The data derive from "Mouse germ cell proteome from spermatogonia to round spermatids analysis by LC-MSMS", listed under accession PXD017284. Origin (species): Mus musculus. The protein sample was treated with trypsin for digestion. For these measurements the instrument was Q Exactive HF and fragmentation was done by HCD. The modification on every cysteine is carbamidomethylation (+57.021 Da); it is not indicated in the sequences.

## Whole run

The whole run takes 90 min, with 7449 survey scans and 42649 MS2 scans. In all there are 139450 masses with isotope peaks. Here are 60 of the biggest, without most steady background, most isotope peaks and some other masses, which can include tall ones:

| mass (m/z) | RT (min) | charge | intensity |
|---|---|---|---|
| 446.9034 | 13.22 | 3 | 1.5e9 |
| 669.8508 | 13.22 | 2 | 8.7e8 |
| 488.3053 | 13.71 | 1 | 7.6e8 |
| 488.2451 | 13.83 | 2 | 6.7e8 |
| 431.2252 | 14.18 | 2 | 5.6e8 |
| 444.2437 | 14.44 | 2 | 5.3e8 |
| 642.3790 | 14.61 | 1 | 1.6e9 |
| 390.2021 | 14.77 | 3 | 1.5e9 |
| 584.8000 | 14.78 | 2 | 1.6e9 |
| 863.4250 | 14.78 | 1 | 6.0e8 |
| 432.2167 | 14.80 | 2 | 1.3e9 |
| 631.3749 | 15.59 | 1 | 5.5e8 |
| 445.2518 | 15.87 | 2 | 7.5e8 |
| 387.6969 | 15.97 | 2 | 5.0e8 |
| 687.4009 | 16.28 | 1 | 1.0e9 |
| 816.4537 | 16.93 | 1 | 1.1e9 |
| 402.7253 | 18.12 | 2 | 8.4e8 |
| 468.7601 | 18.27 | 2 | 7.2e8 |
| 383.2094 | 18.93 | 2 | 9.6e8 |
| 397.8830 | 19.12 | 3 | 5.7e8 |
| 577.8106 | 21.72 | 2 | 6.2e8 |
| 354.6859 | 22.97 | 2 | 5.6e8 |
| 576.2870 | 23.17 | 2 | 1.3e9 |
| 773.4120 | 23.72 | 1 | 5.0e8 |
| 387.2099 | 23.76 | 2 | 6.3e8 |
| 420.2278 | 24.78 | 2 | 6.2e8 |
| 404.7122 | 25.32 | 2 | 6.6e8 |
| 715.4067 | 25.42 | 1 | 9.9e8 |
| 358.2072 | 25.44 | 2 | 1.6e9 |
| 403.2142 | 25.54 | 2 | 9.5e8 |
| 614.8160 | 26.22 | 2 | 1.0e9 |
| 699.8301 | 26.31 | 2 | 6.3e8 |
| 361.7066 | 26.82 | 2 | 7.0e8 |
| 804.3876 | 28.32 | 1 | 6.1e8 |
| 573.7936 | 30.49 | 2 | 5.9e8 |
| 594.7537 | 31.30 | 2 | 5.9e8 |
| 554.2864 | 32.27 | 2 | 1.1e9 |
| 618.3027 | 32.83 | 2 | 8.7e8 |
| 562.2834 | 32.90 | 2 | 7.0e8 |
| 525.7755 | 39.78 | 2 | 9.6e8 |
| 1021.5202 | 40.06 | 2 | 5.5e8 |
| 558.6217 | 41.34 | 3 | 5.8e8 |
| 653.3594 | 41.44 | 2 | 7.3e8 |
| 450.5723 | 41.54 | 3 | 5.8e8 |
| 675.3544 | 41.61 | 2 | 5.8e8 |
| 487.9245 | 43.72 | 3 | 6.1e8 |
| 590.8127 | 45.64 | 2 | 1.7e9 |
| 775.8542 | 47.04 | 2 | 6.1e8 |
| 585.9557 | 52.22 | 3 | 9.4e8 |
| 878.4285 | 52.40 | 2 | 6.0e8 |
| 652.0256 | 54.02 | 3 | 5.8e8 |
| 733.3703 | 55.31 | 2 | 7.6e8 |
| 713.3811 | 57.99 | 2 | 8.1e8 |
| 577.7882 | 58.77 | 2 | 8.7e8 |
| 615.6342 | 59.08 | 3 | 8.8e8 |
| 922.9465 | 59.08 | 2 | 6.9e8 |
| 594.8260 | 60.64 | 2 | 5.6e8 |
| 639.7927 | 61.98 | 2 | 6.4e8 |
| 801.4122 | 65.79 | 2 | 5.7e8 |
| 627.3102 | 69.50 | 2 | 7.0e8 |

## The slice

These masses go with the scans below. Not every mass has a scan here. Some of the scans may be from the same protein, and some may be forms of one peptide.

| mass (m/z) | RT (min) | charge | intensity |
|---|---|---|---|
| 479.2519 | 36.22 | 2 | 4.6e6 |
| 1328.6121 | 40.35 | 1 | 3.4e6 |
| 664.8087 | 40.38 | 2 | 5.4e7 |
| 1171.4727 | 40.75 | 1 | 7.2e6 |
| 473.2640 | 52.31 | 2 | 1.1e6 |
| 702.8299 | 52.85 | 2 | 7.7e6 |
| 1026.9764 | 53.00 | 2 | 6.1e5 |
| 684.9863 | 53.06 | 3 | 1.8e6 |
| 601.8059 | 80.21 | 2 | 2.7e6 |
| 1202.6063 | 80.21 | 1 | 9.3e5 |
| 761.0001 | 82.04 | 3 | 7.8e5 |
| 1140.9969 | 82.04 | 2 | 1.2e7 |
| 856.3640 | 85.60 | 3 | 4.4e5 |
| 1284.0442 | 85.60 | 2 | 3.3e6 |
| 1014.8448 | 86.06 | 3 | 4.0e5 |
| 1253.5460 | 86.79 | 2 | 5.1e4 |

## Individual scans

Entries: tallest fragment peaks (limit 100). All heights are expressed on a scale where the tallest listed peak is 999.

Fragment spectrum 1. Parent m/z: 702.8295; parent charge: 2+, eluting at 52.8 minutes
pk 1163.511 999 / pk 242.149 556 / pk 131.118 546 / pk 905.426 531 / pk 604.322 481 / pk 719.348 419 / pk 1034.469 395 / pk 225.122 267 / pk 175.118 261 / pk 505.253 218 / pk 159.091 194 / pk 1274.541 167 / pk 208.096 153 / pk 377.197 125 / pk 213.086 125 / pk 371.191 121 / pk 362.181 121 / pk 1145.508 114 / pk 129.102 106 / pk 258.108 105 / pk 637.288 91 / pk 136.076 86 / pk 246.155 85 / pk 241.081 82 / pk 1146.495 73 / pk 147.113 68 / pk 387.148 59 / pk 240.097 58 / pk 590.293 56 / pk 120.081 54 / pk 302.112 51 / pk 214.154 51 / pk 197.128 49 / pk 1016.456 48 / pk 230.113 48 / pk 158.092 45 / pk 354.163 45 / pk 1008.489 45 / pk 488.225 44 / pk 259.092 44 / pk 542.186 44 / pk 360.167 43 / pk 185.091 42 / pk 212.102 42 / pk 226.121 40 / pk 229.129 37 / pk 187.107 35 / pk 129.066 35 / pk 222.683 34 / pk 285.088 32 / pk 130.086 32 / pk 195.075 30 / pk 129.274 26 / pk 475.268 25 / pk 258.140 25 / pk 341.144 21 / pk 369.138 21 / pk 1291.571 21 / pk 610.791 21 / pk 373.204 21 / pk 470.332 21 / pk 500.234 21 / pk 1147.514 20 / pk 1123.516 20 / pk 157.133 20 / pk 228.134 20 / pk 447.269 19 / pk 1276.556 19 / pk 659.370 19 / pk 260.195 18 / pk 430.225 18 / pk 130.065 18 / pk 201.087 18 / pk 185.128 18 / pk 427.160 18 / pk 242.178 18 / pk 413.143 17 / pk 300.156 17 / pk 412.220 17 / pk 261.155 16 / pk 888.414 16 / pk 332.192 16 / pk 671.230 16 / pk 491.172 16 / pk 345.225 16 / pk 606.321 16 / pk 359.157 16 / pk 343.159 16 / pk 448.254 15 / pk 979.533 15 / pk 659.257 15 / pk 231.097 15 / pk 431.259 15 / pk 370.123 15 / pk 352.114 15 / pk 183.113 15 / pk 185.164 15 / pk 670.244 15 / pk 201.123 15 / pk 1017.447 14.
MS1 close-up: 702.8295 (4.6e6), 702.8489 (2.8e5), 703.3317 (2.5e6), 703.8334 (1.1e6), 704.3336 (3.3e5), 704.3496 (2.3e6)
Suggested sequence: LQEEWDVQMAR (confidence 0.99)
From: DNA-dependent metalloprotease SPRTN (Sprtn, G3X912)
Annotation:
* 1163.511 = y9+
* 242.149 = b2+
* 905.426 = y7+
* 604.322 = y5+
* 719.348 = y6+
* 1034.469 = y8+
* 225.122 = b2-NH3+
* 175.118 = y1+
* 505.253 = y4+
* 159.091 = immonium W
* 1274.541 = y10-NH3+
* 377.197 = y3+
* 371.191 = b3+
* 1145.508 = y9-H2O+
* 258.108 = internal-QE
* 637.288 = y10-H2O++
* 246.155 = y2+
* 241.081 = internal-EE-H2O
* 1146.495 = y9-NH3+
* 387.148 = internal-QEE
* 240.097 = internal-QE-H2O
* 302.112 = internal-WD
* 214.154 = a2+
* 1016.456 = y8-H2O+
* 230.113 = internal-QE-CO
* 158.092 = y1-NH3+
* 354.163 = b3-NH3+
* 488.225 = y4-NH3+
* 259.092 = internal-EE
* 360.167 = y3-NH3+
* 229.129 = y2-NH3+
* 369.138 = internal-QEE-H2O
* 1291.571 = y10+
* 500.234 = b4+
* 228.134 = internal-VQ
* 343.159 = internal-DVQ
* 231.097 = internal-EE-CO
* 1017.447 = y8-NH3+

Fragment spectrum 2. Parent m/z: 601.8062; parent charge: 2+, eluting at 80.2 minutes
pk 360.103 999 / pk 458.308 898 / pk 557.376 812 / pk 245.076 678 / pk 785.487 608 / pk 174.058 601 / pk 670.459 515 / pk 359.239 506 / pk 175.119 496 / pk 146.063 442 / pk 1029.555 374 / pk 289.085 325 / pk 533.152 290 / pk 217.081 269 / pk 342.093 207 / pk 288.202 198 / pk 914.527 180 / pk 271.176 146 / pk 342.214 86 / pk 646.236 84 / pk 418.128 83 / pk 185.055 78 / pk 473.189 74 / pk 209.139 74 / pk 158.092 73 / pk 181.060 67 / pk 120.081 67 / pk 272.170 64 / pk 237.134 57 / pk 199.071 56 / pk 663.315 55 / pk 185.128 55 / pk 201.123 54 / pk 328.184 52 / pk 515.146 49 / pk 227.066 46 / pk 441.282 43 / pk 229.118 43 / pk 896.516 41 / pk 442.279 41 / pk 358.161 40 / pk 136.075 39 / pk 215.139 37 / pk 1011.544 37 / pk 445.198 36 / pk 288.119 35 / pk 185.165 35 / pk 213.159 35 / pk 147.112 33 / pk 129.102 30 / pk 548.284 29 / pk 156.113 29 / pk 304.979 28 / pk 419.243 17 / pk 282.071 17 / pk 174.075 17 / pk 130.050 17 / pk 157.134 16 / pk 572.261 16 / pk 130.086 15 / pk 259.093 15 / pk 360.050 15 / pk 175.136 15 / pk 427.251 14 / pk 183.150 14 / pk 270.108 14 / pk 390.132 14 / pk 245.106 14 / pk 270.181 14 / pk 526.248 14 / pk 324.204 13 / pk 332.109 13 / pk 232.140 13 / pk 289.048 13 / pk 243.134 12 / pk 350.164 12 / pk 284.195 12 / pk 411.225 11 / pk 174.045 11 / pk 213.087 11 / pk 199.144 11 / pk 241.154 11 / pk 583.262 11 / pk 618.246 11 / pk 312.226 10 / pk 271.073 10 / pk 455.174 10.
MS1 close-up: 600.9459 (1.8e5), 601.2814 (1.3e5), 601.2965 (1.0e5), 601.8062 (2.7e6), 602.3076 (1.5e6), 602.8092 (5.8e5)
Suggested sequence: [Acetyl]-MDEDLVVALR (confidence 0.99)
From: DNA-dependent metalloprotease SPRTN (Sprtn, G3X912)
Annotation:
* 360.103 = internal-DED
* 458.308 = y4+
* 557.376 = y5+
* 245.076 = internal-DE
* 785.487 = y7+
* 174.058 = b1+
* 670.459 = y6+
* 359.239 = y3+
* 175.119 = y1+
* 146.063 = a1+
* 1029.555 = y9+
* 289.085 = b2+
* 533.152 = b4+
* 217.081 = internal-DE-CO
* 342.093 = internal-DED-H2O
* 288.202 = y2+
* 914.527 = y8+
* 271.176 = y2-NH3+
* 342.214 = y3-NH3+
* 646.236 = b5+
* 418.128 = b3+
* 473.189 = internal-DEDL
* 158.092 = y1-NH3+
* 185.128 = internal-AL
* 201.123 = internal-DL-CO
* 328.184 = internal-DLV
* 515.146 = b4-H2O+
* 227.066 = internal-DE-H2O
* 441.282 = y4-NH3+
* 229.118 = internal-DL
* 896.516 = y8-H2O+
* 358.161 = internal-EDL
* 1011.544 = y9-H2O+
* 185.165 = internal-LV-CO
* 213.159 = internal-LV
* 157.134 = internal-AL-CO
* 427.251 = internal-DLVV
* 390.132 = a3+
* 270.181 = internal-VVA
* 284.195 = internal-VAL
* 199.144 = internal-VV
* 618.246 = a5+
* 312.226 = internal-LVV
* 271.073 = b2-H2O+

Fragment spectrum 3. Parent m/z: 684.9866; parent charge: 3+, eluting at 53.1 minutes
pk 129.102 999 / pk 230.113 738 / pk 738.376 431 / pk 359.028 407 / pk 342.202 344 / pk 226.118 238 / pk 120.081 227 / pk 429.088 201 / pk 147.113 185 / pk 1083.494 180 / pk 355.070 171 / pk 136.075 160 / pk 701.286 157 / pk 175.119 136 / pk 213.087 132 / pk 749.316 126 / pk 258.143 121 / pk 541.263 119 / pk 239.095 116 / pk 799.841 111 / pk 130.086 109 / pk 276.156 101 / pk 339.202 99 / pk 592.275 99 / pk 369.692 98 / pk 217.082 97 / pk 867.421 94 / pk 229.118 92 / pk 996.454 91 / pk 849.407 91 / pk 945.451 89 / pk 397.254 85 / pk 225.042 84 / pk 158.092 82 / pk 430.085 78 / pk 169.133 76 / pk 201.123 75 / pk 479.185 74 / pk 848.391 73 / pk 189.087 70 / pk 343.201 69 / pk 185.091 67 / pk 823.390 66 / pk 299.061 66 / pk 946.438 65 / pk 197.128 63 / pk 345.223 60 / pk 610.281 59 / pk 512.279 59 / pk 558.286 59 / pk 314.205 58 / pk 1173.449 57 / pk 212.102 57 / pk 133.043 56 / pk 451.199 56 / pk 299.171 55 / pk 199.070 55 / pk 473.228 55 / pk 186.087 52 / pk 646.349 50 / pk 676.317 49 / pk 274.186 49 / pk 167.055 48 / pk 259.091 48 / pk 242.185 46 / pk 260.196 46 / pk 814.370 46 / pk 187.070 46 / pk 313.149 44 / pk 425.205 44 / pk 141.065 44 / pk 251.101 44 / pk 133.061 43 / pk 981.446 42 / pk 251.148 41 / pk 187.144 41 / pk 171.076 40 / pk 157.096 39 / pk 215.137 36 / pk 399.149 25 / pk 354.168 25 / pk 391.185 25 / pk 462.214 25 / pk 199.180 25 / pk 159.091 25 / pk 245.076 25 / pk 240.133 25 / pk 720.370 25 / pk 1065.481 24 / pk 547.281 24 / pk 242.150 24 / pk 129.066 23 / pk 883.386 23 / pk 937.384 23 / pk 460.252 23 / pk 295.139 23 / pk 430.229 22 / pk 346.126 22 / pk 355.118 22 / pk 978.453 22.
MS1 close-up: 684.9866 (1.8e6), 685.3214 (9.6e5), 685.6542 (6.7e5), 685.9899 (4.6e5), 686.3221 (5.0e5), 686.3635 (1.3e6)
Suggested sequence: GVPQLSDCLSEEPEDHIK (confidence 0.99)
From: Sperm-associated antigen 6 (Spag6, Q3V0U9)
Annotation:
* 129.102 = a2+
* 738.376 = y6+
* 147.113 = y1+
* 1083.494 = y9+
* 701.286 = internal-PQLSDC
* 541.263 = internal-PQLSD
* 130.086 = y1-NH3+
* 339.202 = internal-PQL
* 592.275 = internal-PEDHI
* 369.692 = y6++
* 867.421 = y7+
* 996.454 = y8+
* 849.407 = y7-H2O+
* 397.254 = y3+
* 479.185 = internal-PEDH
* 512.279 = y4+
* 133.043 = immonium C(cam)
* 242.185 = y2-H2O+
* 260.196 = y2+
* 425.205 = y7-H2O++
* 157.096 = b2+
* 720.370 = y6-H2O+
* 1065.481 = y9-H2O+
* 346.126 = internal-SEE
* 978.453 = y8-H2O+

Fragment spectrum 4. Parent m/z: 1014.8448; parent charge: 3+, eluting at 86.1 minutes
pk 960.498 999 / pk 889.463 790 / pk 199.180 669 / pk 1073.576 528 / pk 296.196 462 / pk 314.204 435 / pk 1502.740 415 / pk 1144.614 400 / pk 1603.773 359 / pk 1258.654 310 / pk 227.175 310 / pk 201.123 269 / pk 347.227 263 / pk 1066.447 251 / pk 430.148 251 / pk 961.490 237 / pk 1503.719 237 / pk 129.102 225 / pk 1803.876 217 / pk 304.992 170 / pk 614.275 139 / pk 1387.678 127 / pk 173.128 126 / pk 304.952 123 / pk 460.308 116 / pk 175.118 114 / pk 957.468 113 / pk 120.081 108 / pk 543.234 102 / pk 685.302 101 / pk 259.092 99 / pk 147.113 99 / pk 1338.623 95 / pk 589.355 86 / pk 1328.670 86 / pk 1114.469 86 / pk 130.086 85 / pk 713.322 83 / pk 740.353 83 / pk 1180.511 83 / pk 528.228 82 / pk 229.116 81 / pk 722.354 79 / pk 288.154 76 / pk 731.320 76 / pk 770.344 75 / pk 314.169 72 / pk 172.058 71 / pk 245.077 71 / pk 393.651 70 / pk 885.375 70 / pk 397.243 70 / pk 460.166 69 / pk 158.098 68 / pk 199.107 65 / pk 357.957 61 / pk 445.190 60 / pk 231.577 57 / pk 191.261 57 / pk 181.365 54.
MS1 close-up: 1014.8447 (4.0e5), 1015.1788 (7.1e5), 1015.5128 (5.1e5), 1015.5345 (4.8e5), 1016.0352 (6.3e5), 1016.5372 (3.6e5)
Suggested sequence: unidentified
Part of the spectrum fits: LISLTDENALAGNEELTVK, 2+, precursor 1015.53. Ions: y1+ 147.113, b2+ 227.175, y3+ 347.227, y5+ 589.355, y8+ 889.463, y9+ 960.498, y11+ 1144.614, y14+ 1502.740, y15+ 1603.773

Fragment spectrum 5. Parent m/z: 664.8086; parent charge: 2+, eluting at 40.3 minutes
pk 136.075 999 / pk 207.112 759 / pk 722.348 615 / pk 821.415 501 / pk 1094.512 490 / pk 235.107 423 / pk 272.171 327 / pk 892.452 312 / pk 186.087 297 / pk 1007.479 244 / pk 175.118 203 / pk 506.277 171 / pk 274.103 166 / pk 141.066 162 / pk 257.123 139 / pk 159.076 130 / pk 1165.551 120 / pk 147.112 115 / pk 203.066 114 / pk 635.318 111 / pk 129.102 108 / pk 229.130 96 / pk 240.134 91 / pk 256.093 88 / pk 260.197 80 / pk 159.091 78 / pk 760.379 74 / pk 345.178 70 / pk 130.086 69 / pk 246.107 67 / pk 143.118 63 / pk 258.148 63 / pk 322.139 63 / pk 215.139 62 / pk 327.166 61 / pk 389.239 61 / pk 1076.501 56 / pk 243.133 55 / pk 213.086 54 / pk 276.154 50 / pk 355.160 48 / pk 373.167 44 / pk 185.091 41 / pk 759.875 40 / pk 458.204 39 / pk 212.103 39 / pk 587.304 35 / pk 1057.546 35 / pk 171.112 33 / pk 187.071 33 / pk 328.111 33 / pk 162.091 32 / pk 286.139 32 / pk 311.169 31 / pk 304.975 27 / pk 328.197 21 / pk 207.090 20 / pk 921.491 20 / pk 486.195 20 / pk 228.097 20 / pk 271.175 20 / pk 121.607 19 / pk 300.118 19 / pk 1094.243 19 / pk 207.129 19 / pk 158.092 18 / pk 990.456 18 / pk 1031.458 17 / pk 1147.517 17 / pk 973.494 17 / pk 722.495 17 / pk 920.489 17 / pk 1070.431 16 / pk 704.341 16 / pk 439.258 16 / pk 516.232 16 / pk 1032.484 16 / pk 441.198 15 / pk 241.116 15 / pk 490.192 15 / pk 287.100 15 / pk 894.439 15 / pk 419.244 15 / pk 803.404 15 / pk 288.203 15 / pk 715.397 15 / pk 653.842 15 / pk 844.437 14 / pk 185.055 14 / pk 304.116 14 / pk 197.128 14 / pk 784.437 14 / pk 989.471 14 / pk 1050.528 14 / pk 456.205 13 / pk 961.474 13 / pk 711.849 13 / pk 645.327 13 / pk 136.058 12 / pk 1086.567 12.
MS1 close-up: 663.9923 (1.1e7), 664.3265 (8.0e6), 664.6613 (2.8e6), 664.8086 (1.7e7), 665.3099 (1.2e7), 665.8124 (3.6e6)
Suggested sequence: YASN[Deamidated]AVSESMIR (confidence 0.99)
From: Aspartyl aminopeptidase (Dnpep, Q9Z2W0)
Annotation:
* 136.075 = immonium Y
* 207.112 = a2+
* 722.348 = y6+
* 821.415 = y7+
* 1094.512 = y10+
* 235.107 = b2+
* 892.452 = y8+
* 1007.479 = y9+
* 175.118 = y1+
* 506.277 = y4+
* 274.103 = internal-ASN[Deamidated]
* 141.066 = internal-AS-H2O
* 159.076 = internal-AS
* 1165.551 = y11+
* 203.066 = internal-SN[Deamidated]
* 635.318 = y5+
* 256.093 = internal-ASN[Deamidated]-H2O
* 143.118 = internal-AV-CO
* 322.139 = b3+
* 1076.501 = y10-H2O+
* 171.112 = internal-AV
* 187.071 = internal-N[Deamidated]A
* 286.139 = internal-N[Deamidated]AV
* 271.175 = y2-NH3+
* 158.092 = y1-NH3+
* 990.456 = y9-NH3+
* 704.341 = y6-H2O+
* 490.192 = b5-H2O+
* 419.244 = y3+
* 803.404 = y7-H2O+
* 288.203 = y2+
* 185.055 = internal-SN[Deamidated]-H2O
* 989.471 = y9-H2O+

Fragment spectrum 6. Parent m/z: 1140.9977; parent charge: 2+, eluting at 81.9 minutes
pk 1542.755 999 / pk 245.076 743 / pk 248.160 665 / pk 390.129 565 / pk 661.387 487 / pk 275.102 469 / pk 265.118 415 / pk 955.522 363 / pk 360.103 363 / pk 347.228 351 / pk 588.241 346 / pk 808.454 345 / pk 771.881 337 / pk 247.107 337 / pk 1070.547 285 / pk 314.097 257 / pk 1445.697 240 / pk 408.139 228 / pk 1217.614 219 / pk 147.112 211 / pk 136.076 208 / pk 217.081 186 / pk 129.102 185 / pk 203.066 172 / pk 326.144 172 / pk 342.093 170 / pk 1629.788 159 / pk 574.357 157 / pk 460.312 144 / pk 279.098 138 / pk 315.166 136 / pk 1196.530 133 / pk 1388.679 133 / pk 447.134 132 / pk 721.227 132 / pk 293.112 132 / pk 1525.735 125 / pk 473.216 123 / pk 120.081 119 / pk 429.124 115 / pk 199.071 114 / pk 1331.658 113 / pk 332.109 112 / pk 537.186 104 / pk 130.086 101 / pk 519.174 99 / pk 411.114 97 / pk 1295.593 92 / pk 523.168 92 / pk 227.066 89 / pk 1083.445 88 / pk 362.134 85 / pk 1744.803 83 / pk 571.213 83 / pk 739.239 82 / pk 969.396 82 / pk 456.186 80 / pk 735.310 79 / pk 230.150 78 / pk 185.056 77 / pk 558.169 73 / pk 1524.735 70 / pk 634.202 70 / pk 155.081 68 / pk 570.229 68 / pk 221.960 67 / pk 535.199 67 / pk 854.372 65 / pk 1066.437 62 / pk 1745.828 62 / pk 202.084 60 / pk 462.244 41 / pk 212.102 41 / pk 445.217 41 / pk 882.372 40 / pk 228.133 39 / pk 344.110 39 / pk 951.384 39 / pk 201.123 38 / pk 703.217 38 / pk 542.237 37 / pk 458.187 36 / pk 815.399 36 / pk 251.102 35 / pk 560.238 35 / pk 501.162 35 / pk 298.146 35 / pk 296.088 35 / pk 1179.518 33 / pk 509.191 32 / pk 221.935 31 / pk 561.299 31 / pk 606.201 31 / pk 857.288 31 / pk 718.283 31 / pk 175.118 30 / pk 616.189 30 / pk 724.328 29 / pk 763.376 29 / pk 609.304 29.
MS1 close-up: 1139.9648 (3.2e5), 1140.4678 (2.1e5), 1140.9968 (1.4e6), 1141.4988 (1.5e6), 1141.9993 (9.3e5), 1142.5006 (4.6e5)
Suggested sequence: EYDEDSPGGNFDFFSNLVTK (confidence 0.99)
From: Epimerase family protein SDR39U1 (Sdr39u1, Q5M8N4)
Annotation:
* 1542.755 = y14+
* 245.076 = internal-DE
* 248.160 = y2+
* 390.129 = b3-H2O+
* 661.387 = y6+
* 275.102 = b2-H2O+
* 265.118 = a2+
* 955.522 = y8+
* 360.103 = internal-DED
* 347.228 = y3+
* 588.241 = internal-PGGNFD
* 808.454 = y7+
* 771.881 = y14++
* 1070.547 = y9+
* 314.097 = internal-EDS-H2O
* 1445.697 = y13+
* 408.139 = b3+
* 1217.614 = y10+
* 147.112 = y1+
* 136.076 = immonium Y
* 217.081 = internal-DE-CO
* 129.102 = y1-H2O+
* 203.066 = internal-DS
* 326.144 = internal-PGGN
* 342.093 = internal-DED-H2O
* 1629.788 = y15+
* 574.357 = y5+
* 460.312 = y4+
* 279.098 = internal-YD
* 315.166 = internal-SNL
* 1388.679 = y12+
* 447.134 = internal-DEDS
* 721.227 = b6-H2O+
* 293.112 = b2+
* 1525.735 = y14-NH3+
* 473.216 = internal-PGGNF
* 120.081 = immonium F
* 1331.658 = y11+
* 332.109 = internal-EDS
* 537.186 = b4+
* 130.086 = y1-NH3+
* 519.174 = b4-H2O+
* 523.168 = internal-YDED
* 227.066 = internal-DE-H2O
* 1744.803 = y16+
* 739.239 = b6+
* 230.150 = y2-H2O+
* 185.056 = internal-DS-H2O
* 1524.735 = y14-H2O+
* 634.202 = b5-H2O+
* 155.081 = internal-PG
* 212.102 = internal-PGG
* 228.133 = internal-NL
* 201.123 = internal-VT
* 815.399 = y15++
* 251.102 = internal-YD-CO

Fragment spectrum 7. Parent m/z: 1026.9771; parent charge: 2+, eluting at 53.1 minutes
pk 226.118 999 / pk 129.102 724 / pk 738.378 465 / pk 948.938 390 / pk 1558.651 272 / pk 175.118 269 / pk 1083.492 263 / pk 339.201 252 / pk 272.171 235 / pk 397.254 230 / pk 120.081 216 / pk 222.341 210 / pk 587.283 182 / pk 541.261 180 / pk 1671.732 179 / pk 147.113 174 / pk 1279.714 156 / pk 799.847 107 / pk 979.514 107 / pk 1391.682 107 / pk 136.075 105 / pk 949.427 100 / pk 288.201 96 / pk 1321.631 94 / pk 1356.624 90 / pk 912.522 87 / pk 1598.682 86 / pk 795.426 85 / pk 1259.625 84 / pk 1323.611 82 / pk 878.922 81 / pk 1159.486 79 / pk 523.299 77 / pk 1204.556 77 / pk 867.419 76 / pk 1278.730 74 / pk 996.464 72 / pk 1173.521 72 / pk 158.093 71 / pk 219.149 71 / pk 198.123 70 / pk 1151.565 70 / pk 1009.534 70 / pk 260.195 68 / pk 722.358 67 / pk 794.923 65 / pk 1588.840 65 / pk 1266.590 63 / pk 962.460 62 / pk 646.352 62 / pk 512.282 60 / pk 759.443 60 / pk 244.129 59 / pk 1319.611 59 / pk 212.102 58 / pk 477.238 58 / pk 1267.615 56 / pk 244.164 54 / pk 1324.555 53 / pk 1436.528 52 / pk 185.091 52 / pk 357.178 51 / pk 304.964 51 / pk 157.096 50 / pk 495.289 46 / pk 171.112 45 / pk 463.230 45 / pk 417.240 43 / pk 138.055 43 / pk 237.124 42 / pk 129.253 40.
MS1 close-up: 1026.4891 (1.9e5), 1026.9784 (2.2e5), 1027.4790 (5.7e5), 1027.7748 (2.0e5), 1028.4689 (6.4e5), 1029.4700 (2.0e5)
The same neutral mass as scan 3, in a different charge state and at about the same time. Recurring here: scan 3's y1+, y2+, y3+, y4+, y6+, y7+, y8+ and y9+.
Suggested sequence: GVPQLSDCLSEEPEDHIK (confidence 0.99)
From: Sperm-associated antigen 6 (Spag6, Q3V0U9)
Annotation:
* 129.102 = a2+
* 738.378 = y6+
* 948.938 = y16++
* 1558.651 = y13+
* 1083.492 = y9+
* 339.201 = internal-PQL
* 397.254 = y3+
* 541.261 = internal-PQLSD
* 1671.732 = y14+
* 147.113 = y1+
* 1356.624 = y11+
* 867.419 = y7+
* 996.464 = y8+
* 260.195 = y2+
* 512.282 = y4+
* 157.096 = b2+
* 495.289 = b5+

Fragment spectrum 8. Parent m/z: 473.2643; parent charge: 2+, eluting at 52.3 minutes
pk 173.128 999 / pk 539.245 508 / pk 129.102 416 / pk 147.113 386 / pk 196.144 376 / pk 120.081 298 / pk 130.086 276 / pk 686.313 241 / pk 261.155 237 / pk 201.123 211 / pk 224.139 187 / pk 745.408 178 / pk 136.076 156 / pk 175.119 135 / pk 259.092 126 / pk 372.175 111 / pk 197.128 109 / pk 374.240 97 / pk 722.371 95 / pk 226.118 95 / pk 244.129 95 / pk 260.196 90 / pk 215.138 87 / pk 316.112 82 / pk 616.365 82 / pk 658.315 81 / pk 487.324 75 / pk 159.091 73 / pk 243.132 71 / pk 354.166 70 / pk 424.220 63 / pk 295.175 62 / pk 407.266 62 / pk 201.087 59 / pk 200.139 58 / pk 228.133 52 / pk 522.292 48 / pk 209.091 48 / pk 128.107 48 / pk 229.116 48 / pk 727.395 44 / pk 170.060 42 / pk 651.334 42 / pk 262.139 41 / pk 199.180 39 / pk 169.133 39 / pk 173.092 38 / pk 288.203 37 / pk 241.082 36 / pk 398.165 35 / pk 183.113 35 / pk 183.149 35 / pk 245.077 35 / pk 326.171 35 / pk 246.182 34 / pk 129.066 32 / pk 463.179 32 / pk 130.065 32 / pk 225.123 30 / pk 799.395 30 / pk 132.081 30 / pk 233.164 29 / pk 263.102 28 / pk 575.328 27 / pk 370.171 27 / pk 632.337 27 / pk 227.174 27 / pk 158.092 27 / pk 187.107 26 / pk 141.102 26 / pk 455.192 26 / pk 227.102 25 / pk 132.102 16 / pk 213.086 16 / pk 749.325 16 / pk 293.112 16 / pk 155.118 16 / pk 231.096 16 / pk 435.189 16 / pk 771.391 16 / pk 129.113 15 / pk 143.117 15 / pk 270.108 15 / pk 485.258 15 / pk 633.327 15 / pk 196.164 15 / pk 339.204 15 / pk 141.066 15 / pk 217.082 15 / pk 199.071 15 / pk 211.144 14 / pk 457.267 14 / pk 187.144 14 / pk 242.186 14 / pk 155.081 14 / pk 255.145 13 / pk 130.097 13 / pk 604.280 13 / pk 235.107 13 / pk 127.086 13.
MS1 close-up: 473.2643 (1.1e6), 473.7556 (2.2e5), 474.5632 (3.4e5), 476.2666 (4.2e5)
Suggested sequence: SLEELLNK (confidence 0.85); or TVEENILK (confidence 0.15)
The evidence is split between these peptides.
From: Exocyst complex component 2 (Exoc2, Q9D4H1)
Annotation for the leading candidate:
* 173.128 = a2+
* 129.102 = y1-H2O+
* 147.113 = y1+
* 130.086 = y1-NH3+
* 261.155 = y2+
* 201.123 = b2+
* 745.408 = y6+
* 372.175 = internal-LEE
* 374.240 = y3+
* 244.129 = y2-NH3+
* 616.365 = y5+
* 487.324 = y4+
* 354.166 = internal-LEE-H2O
* 727.395 = y6-H2O+
* 183.113 = b2-H2O+
* 485.258 = internal-LEEL

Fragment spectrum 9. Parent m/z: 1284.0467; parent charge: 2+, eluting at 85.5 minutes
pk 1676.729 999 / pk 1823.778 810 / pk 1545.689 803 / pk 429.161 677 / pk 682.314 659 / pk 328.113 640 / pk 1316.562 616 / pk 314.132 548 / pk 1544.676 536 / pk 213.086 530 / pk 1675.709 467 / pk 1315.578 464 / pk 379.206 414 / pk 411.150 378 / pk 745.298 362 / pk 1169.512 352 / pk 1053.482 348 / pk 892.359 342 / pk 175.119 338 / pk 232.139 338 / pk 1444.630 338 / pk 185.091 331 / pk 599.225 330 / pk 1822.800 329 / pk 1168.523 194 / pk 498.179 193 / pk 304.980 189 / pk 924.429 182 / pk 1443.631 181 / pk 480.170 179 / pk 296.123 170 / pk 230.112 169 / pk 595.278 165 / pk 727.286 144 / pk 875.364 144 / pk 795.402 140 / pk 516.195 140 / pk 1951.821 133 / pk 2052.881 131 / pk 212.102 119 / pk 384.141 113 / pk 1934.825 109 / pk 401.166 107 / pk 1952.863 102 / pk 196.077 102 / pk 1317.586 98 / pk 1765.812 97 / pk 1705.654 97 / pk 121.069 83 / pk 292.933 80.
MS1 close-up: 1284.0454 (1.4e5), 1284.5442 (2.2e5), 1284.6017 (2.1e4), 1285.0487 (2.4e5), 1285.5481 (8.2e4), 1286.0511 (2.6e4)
Suggested sequence: DPDTSTQFMTQFDEELSSEFGR (confidence 0.99)
From: Phosphatidylethanolamine-binding protein 4 (Pebp4, Q9D9G2)
Annotation:
* 1545.689 = y13+ 13C
* 429.161 = b4+
* 682.314 = y6+
* 328.113 = b3+
* 314.132 = internal-PDT
* 1544.676 = y13+
* 213.086 = b2+
* 1675.709 = y14+
* 1315.578 = y11+
* 379.206 = y3+
* 411.150 = b4-H2O+
* 745.298 = b7+
* 1169.512 = y20-NH3++
* 1053.482 = y9+
* 892.359 = b8+
* 175.119 = y1+
* 232.139 = y2+
* 185.091 = a2+
* 599.225 = b6-H2O+
* 1822.800 = y15+
* 1168.523 = y10+
* 498.179 = b5-H2O+
* 924.429 = y8+
* 1443.631 = y12+
* 296.123 = internal-PDT-H2O
* 230.112 = internal-TQ
* 595.278 = y5+
* 727.286 = b7-H2O+
* 795.402 = y7+
* 516.195 = b5+
* 212.102 = internal-TQ-H2O
* 401.166 = a4+

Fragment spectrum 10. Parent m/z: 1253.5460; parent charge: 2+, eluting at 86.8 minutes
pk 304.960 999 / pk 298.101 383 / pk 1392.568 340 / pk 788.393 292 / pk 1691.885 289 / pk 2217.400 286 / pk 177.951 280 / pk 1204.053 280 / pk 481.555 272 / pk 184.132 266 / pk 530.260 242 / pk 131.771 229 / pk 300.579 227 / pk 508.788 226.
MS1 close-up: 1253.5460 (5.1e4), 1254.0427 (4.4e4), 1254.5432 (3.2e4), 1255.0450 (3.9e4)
Suggested sequence: LNEVTSFDYECTTTGPQTDEAK (confidence 0.60)
From: Leucine-rich repeat LGI family member 2 (Lgi2, Q8K4Z0), if the peptide is right
Annotation:
* 788.393 = y7+

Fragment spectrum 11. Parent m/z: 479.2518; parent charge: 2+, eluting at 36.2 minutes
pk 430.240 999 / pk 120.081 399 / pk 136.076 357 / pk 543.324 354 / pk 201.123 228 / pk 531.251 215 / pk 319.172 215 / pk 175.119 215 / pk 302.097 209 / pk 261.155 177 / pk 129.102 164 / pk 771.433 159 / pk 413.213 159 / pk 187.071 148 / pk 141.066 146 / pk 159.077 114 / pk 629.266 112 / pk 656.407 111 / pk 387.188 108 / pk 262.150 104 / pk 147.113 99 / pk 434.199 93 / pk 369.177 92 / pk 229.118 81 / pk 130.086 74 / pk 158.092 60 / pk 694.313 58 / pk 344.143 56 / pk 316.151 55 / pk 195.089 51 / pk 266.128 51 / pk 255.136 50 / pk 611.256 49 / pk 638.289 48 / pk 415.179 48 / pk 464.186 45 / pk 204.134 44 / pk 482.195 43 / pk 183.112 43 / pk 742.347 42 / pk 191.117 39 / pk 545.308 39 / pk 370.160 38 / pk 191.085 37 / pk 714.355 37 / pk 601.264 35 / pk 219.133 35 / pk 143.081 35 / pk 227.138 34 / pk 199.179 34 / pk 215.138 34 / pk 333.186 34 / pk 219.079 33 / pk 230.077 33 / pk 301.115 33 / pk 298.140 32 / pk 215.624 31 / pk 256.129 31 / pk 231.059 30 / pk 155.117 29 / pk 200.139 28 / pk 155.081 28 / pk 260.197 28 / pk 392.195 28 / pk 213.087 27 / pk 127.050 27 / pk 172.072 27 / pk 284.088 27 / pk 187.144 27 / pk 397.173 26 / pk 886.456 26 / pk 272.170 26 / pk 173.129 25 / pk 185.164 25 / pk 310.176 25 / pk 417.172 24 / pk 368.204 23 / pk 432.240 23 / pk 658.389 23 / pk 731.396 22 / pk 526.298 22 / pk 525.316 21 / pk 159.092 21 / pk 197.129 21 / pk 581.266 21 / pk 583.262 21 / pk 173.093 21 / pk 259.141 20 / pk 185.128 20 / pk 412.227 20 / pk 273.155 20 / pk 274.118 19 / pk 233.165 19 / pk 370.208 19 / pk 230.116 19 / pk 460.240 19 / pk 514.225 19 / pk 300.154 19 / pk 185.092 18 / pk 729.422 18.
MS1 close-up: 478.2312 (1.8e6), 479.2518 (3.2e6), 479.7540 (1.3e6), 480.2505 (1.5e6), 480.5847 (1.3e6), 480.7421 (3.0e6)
Suggested sequence: ADN[Deamidated]LIPGTR (confidence 0.99)
From: Inositol-3-phosphate synthase 1 (Isyna1, Q9JHU9)
Annotation:
* 430.240 = y4+
* 543.324 = y5+
* 175.119 = y1+
* 302.097 = b3+
* 771.433 = y7+
* 413.213 = y4-NH3+
* 187.071 = b2+
* 159.077 = a2+
* 656.407 = y6+
* 387.188 = a4+
* 158.092 = y1-NH3+
* 344.143 = internal-DN[Deamidated]L
* 415.179 = b4+
* 333.186 = y3+
* 215.624 = y4++
* 256.129 = internal-PGT
* 284.088 = b3-H2O+
* 397.173 = b4-H2O+
* 886.456 = y8+
* 526.298 = y5-NH3+
* 525.316 = y5-H2O+
* 259.141 = y2-NH3+
* 412.227 = y4-H2O+

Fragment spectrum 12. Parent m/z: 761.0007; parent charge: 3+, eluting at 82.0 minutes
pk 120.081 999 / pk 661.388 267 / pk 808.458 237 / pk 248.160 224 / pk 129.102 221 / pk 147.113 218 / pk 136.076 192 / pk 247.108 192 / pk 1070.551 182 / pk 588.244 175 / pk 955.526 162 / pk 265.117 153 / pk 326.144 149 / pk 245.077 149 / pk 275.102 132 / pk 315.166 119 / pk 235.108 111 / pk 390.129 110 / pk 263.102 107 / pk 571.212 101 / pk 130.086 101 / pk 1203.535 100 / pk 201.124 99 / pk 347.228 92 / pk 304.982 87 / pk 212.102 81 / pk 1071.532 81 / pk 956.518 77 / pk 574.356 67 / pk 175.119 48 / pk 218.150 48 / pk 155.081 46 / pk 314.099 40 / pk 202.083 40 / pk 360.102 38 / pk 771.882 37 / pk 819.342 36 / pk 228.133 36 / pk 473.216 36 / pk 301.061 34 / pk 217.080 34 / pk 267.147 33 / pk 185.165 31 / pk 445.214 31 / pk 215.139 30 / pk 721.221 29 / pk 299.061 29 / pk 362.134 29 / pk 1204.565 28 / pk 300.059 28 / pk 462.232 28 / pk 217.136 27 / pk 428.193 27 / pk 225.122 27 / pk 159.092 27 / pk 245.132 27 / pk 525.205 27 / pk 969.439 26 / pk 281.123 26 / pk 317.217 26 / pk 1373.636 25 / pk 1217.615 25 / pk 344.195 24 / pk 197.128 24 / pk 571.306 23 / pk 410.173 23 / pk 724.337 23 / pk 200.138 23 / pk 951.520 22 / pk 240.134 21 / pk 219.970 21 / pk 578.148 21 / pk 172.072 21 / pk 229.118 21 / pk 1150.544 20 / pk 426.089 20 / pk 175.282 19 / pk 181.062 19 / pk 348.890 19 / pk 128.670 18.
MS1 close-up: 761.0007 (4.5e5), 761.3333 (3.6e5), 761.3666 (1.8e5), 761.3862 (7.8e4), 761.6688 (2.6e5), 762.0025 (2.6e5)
Same neutral mass as scan 6, at another charge and at about the same time. Shared peaks include scan 6's y3+, y5+, y6+, y7+, y8+, y9+, y10+ and y14++.
Suggested sequence: EYDEDSPGGNFDFFSNLVTK (confidence 0.99)
From: Epimerase family protein SDR39U1 (Sdr39u1, Q5M8N4)
Annotation:
* 120.081 = immonium F
* 661.388 = y6+
* 808.458 = y7+
* 248.160 = y2+
* 129.102 = y1-H2O+
* 147.113 = y1+
* 136.076 = immonium Y
* 1070.551 = y9+
* 588.244 = internal-PGGNFD
* 955.526 = y8+
* 265.117 = a2+
* 326.144 = internal-PGGN
* 245.077 = internal-DE
* 275.102 = b2-H2O+
* 315.166 = internal-SNL
* 235.108 = internal-FS
* 390.129 = b3-H2O+
* 263.102 = internal-FD
* 130.086 = y1-NH3+
* 201.124 = internal-VT
* 347.228 = y3+
* 212.102 = internal-PGG
* 574.356 = y5+
* 155.081 = internal-PG
* 202.083 = internal-SN
* 360.102 = internal-DED
* 771.882 = y14++
* 228.133 = internal-NL
* 473.216 = internal-PGGNF
* 217.080 = internal-DE-CO
* 462.232 = internal-FSNL
* 1217.615 = y10+
* 410.173 = internal-FDF
* 200.138 = internal-NL-CO
* 172.072 = internal-GN

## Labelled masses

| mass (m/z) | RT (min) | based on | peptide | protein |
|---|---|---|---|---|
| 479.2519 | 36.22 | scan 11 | ADN[Deamidated]LIPGTR | Isyna1 |
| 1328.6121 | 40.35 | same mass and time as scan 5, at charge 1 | YASN[Deamidated]AVSESMIR | Dnpep |
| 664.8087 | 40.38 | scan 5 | YASN[Deamidated]AVSESMIR | Dnpep |
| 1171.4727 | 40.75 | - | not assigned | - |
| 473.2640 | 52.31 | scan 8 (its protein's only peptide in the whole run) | SLEELLNK | Exoc2 (rests on one peptide) |
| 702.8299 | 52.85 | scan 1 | LQEEWDVQMAR | Sprtn |
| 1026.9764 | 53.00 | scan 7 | GVPQLSDCLSEEPEDHIK | Spag6 |
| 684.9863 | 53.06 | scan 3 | GVPQLSDCLSEEPEDHIK | Spag6 |
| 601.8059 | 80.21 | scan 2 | [Acetyl]-MDEDLVVALR | Sprtn |
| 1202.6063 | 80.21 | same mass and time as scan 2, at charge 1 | [Acetyl]-MDEDLVVALR | Sprtn |
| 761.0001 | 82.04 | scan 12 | EYDEDSPGGNFDFFSNLVTK | Sdr39u1 |
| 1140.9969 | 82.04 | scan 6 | EYDEDSPGGNFDFFSNLVTK | Sdr39u1 |
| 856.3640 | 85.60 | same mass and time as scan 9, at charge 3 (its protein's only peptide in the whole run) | DPDTSTQFMTQFDEELSSEFGR | Pebp4 (rests on one peptide) |
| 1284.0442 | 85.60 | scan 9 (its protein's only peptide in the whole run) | DPDTSTQFMTQFDEELSSEFGR | Pebp4 (rests on one peptide) |
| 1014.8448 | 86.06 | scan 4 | not assigned | - |
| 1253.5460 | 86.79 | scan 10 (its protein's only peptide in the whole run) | LNEVTSFDYECTTTGPQTDEAK (uncertain) | Lgi2, if the peptide is right (rests on one peptide) |

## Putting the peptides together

- Scans 1 and 2: 2 peptides of DNA-dependent metalloprotease SPRTN (Sprtn, G3X912). These scans cover residues 1-21 of its 497 residues.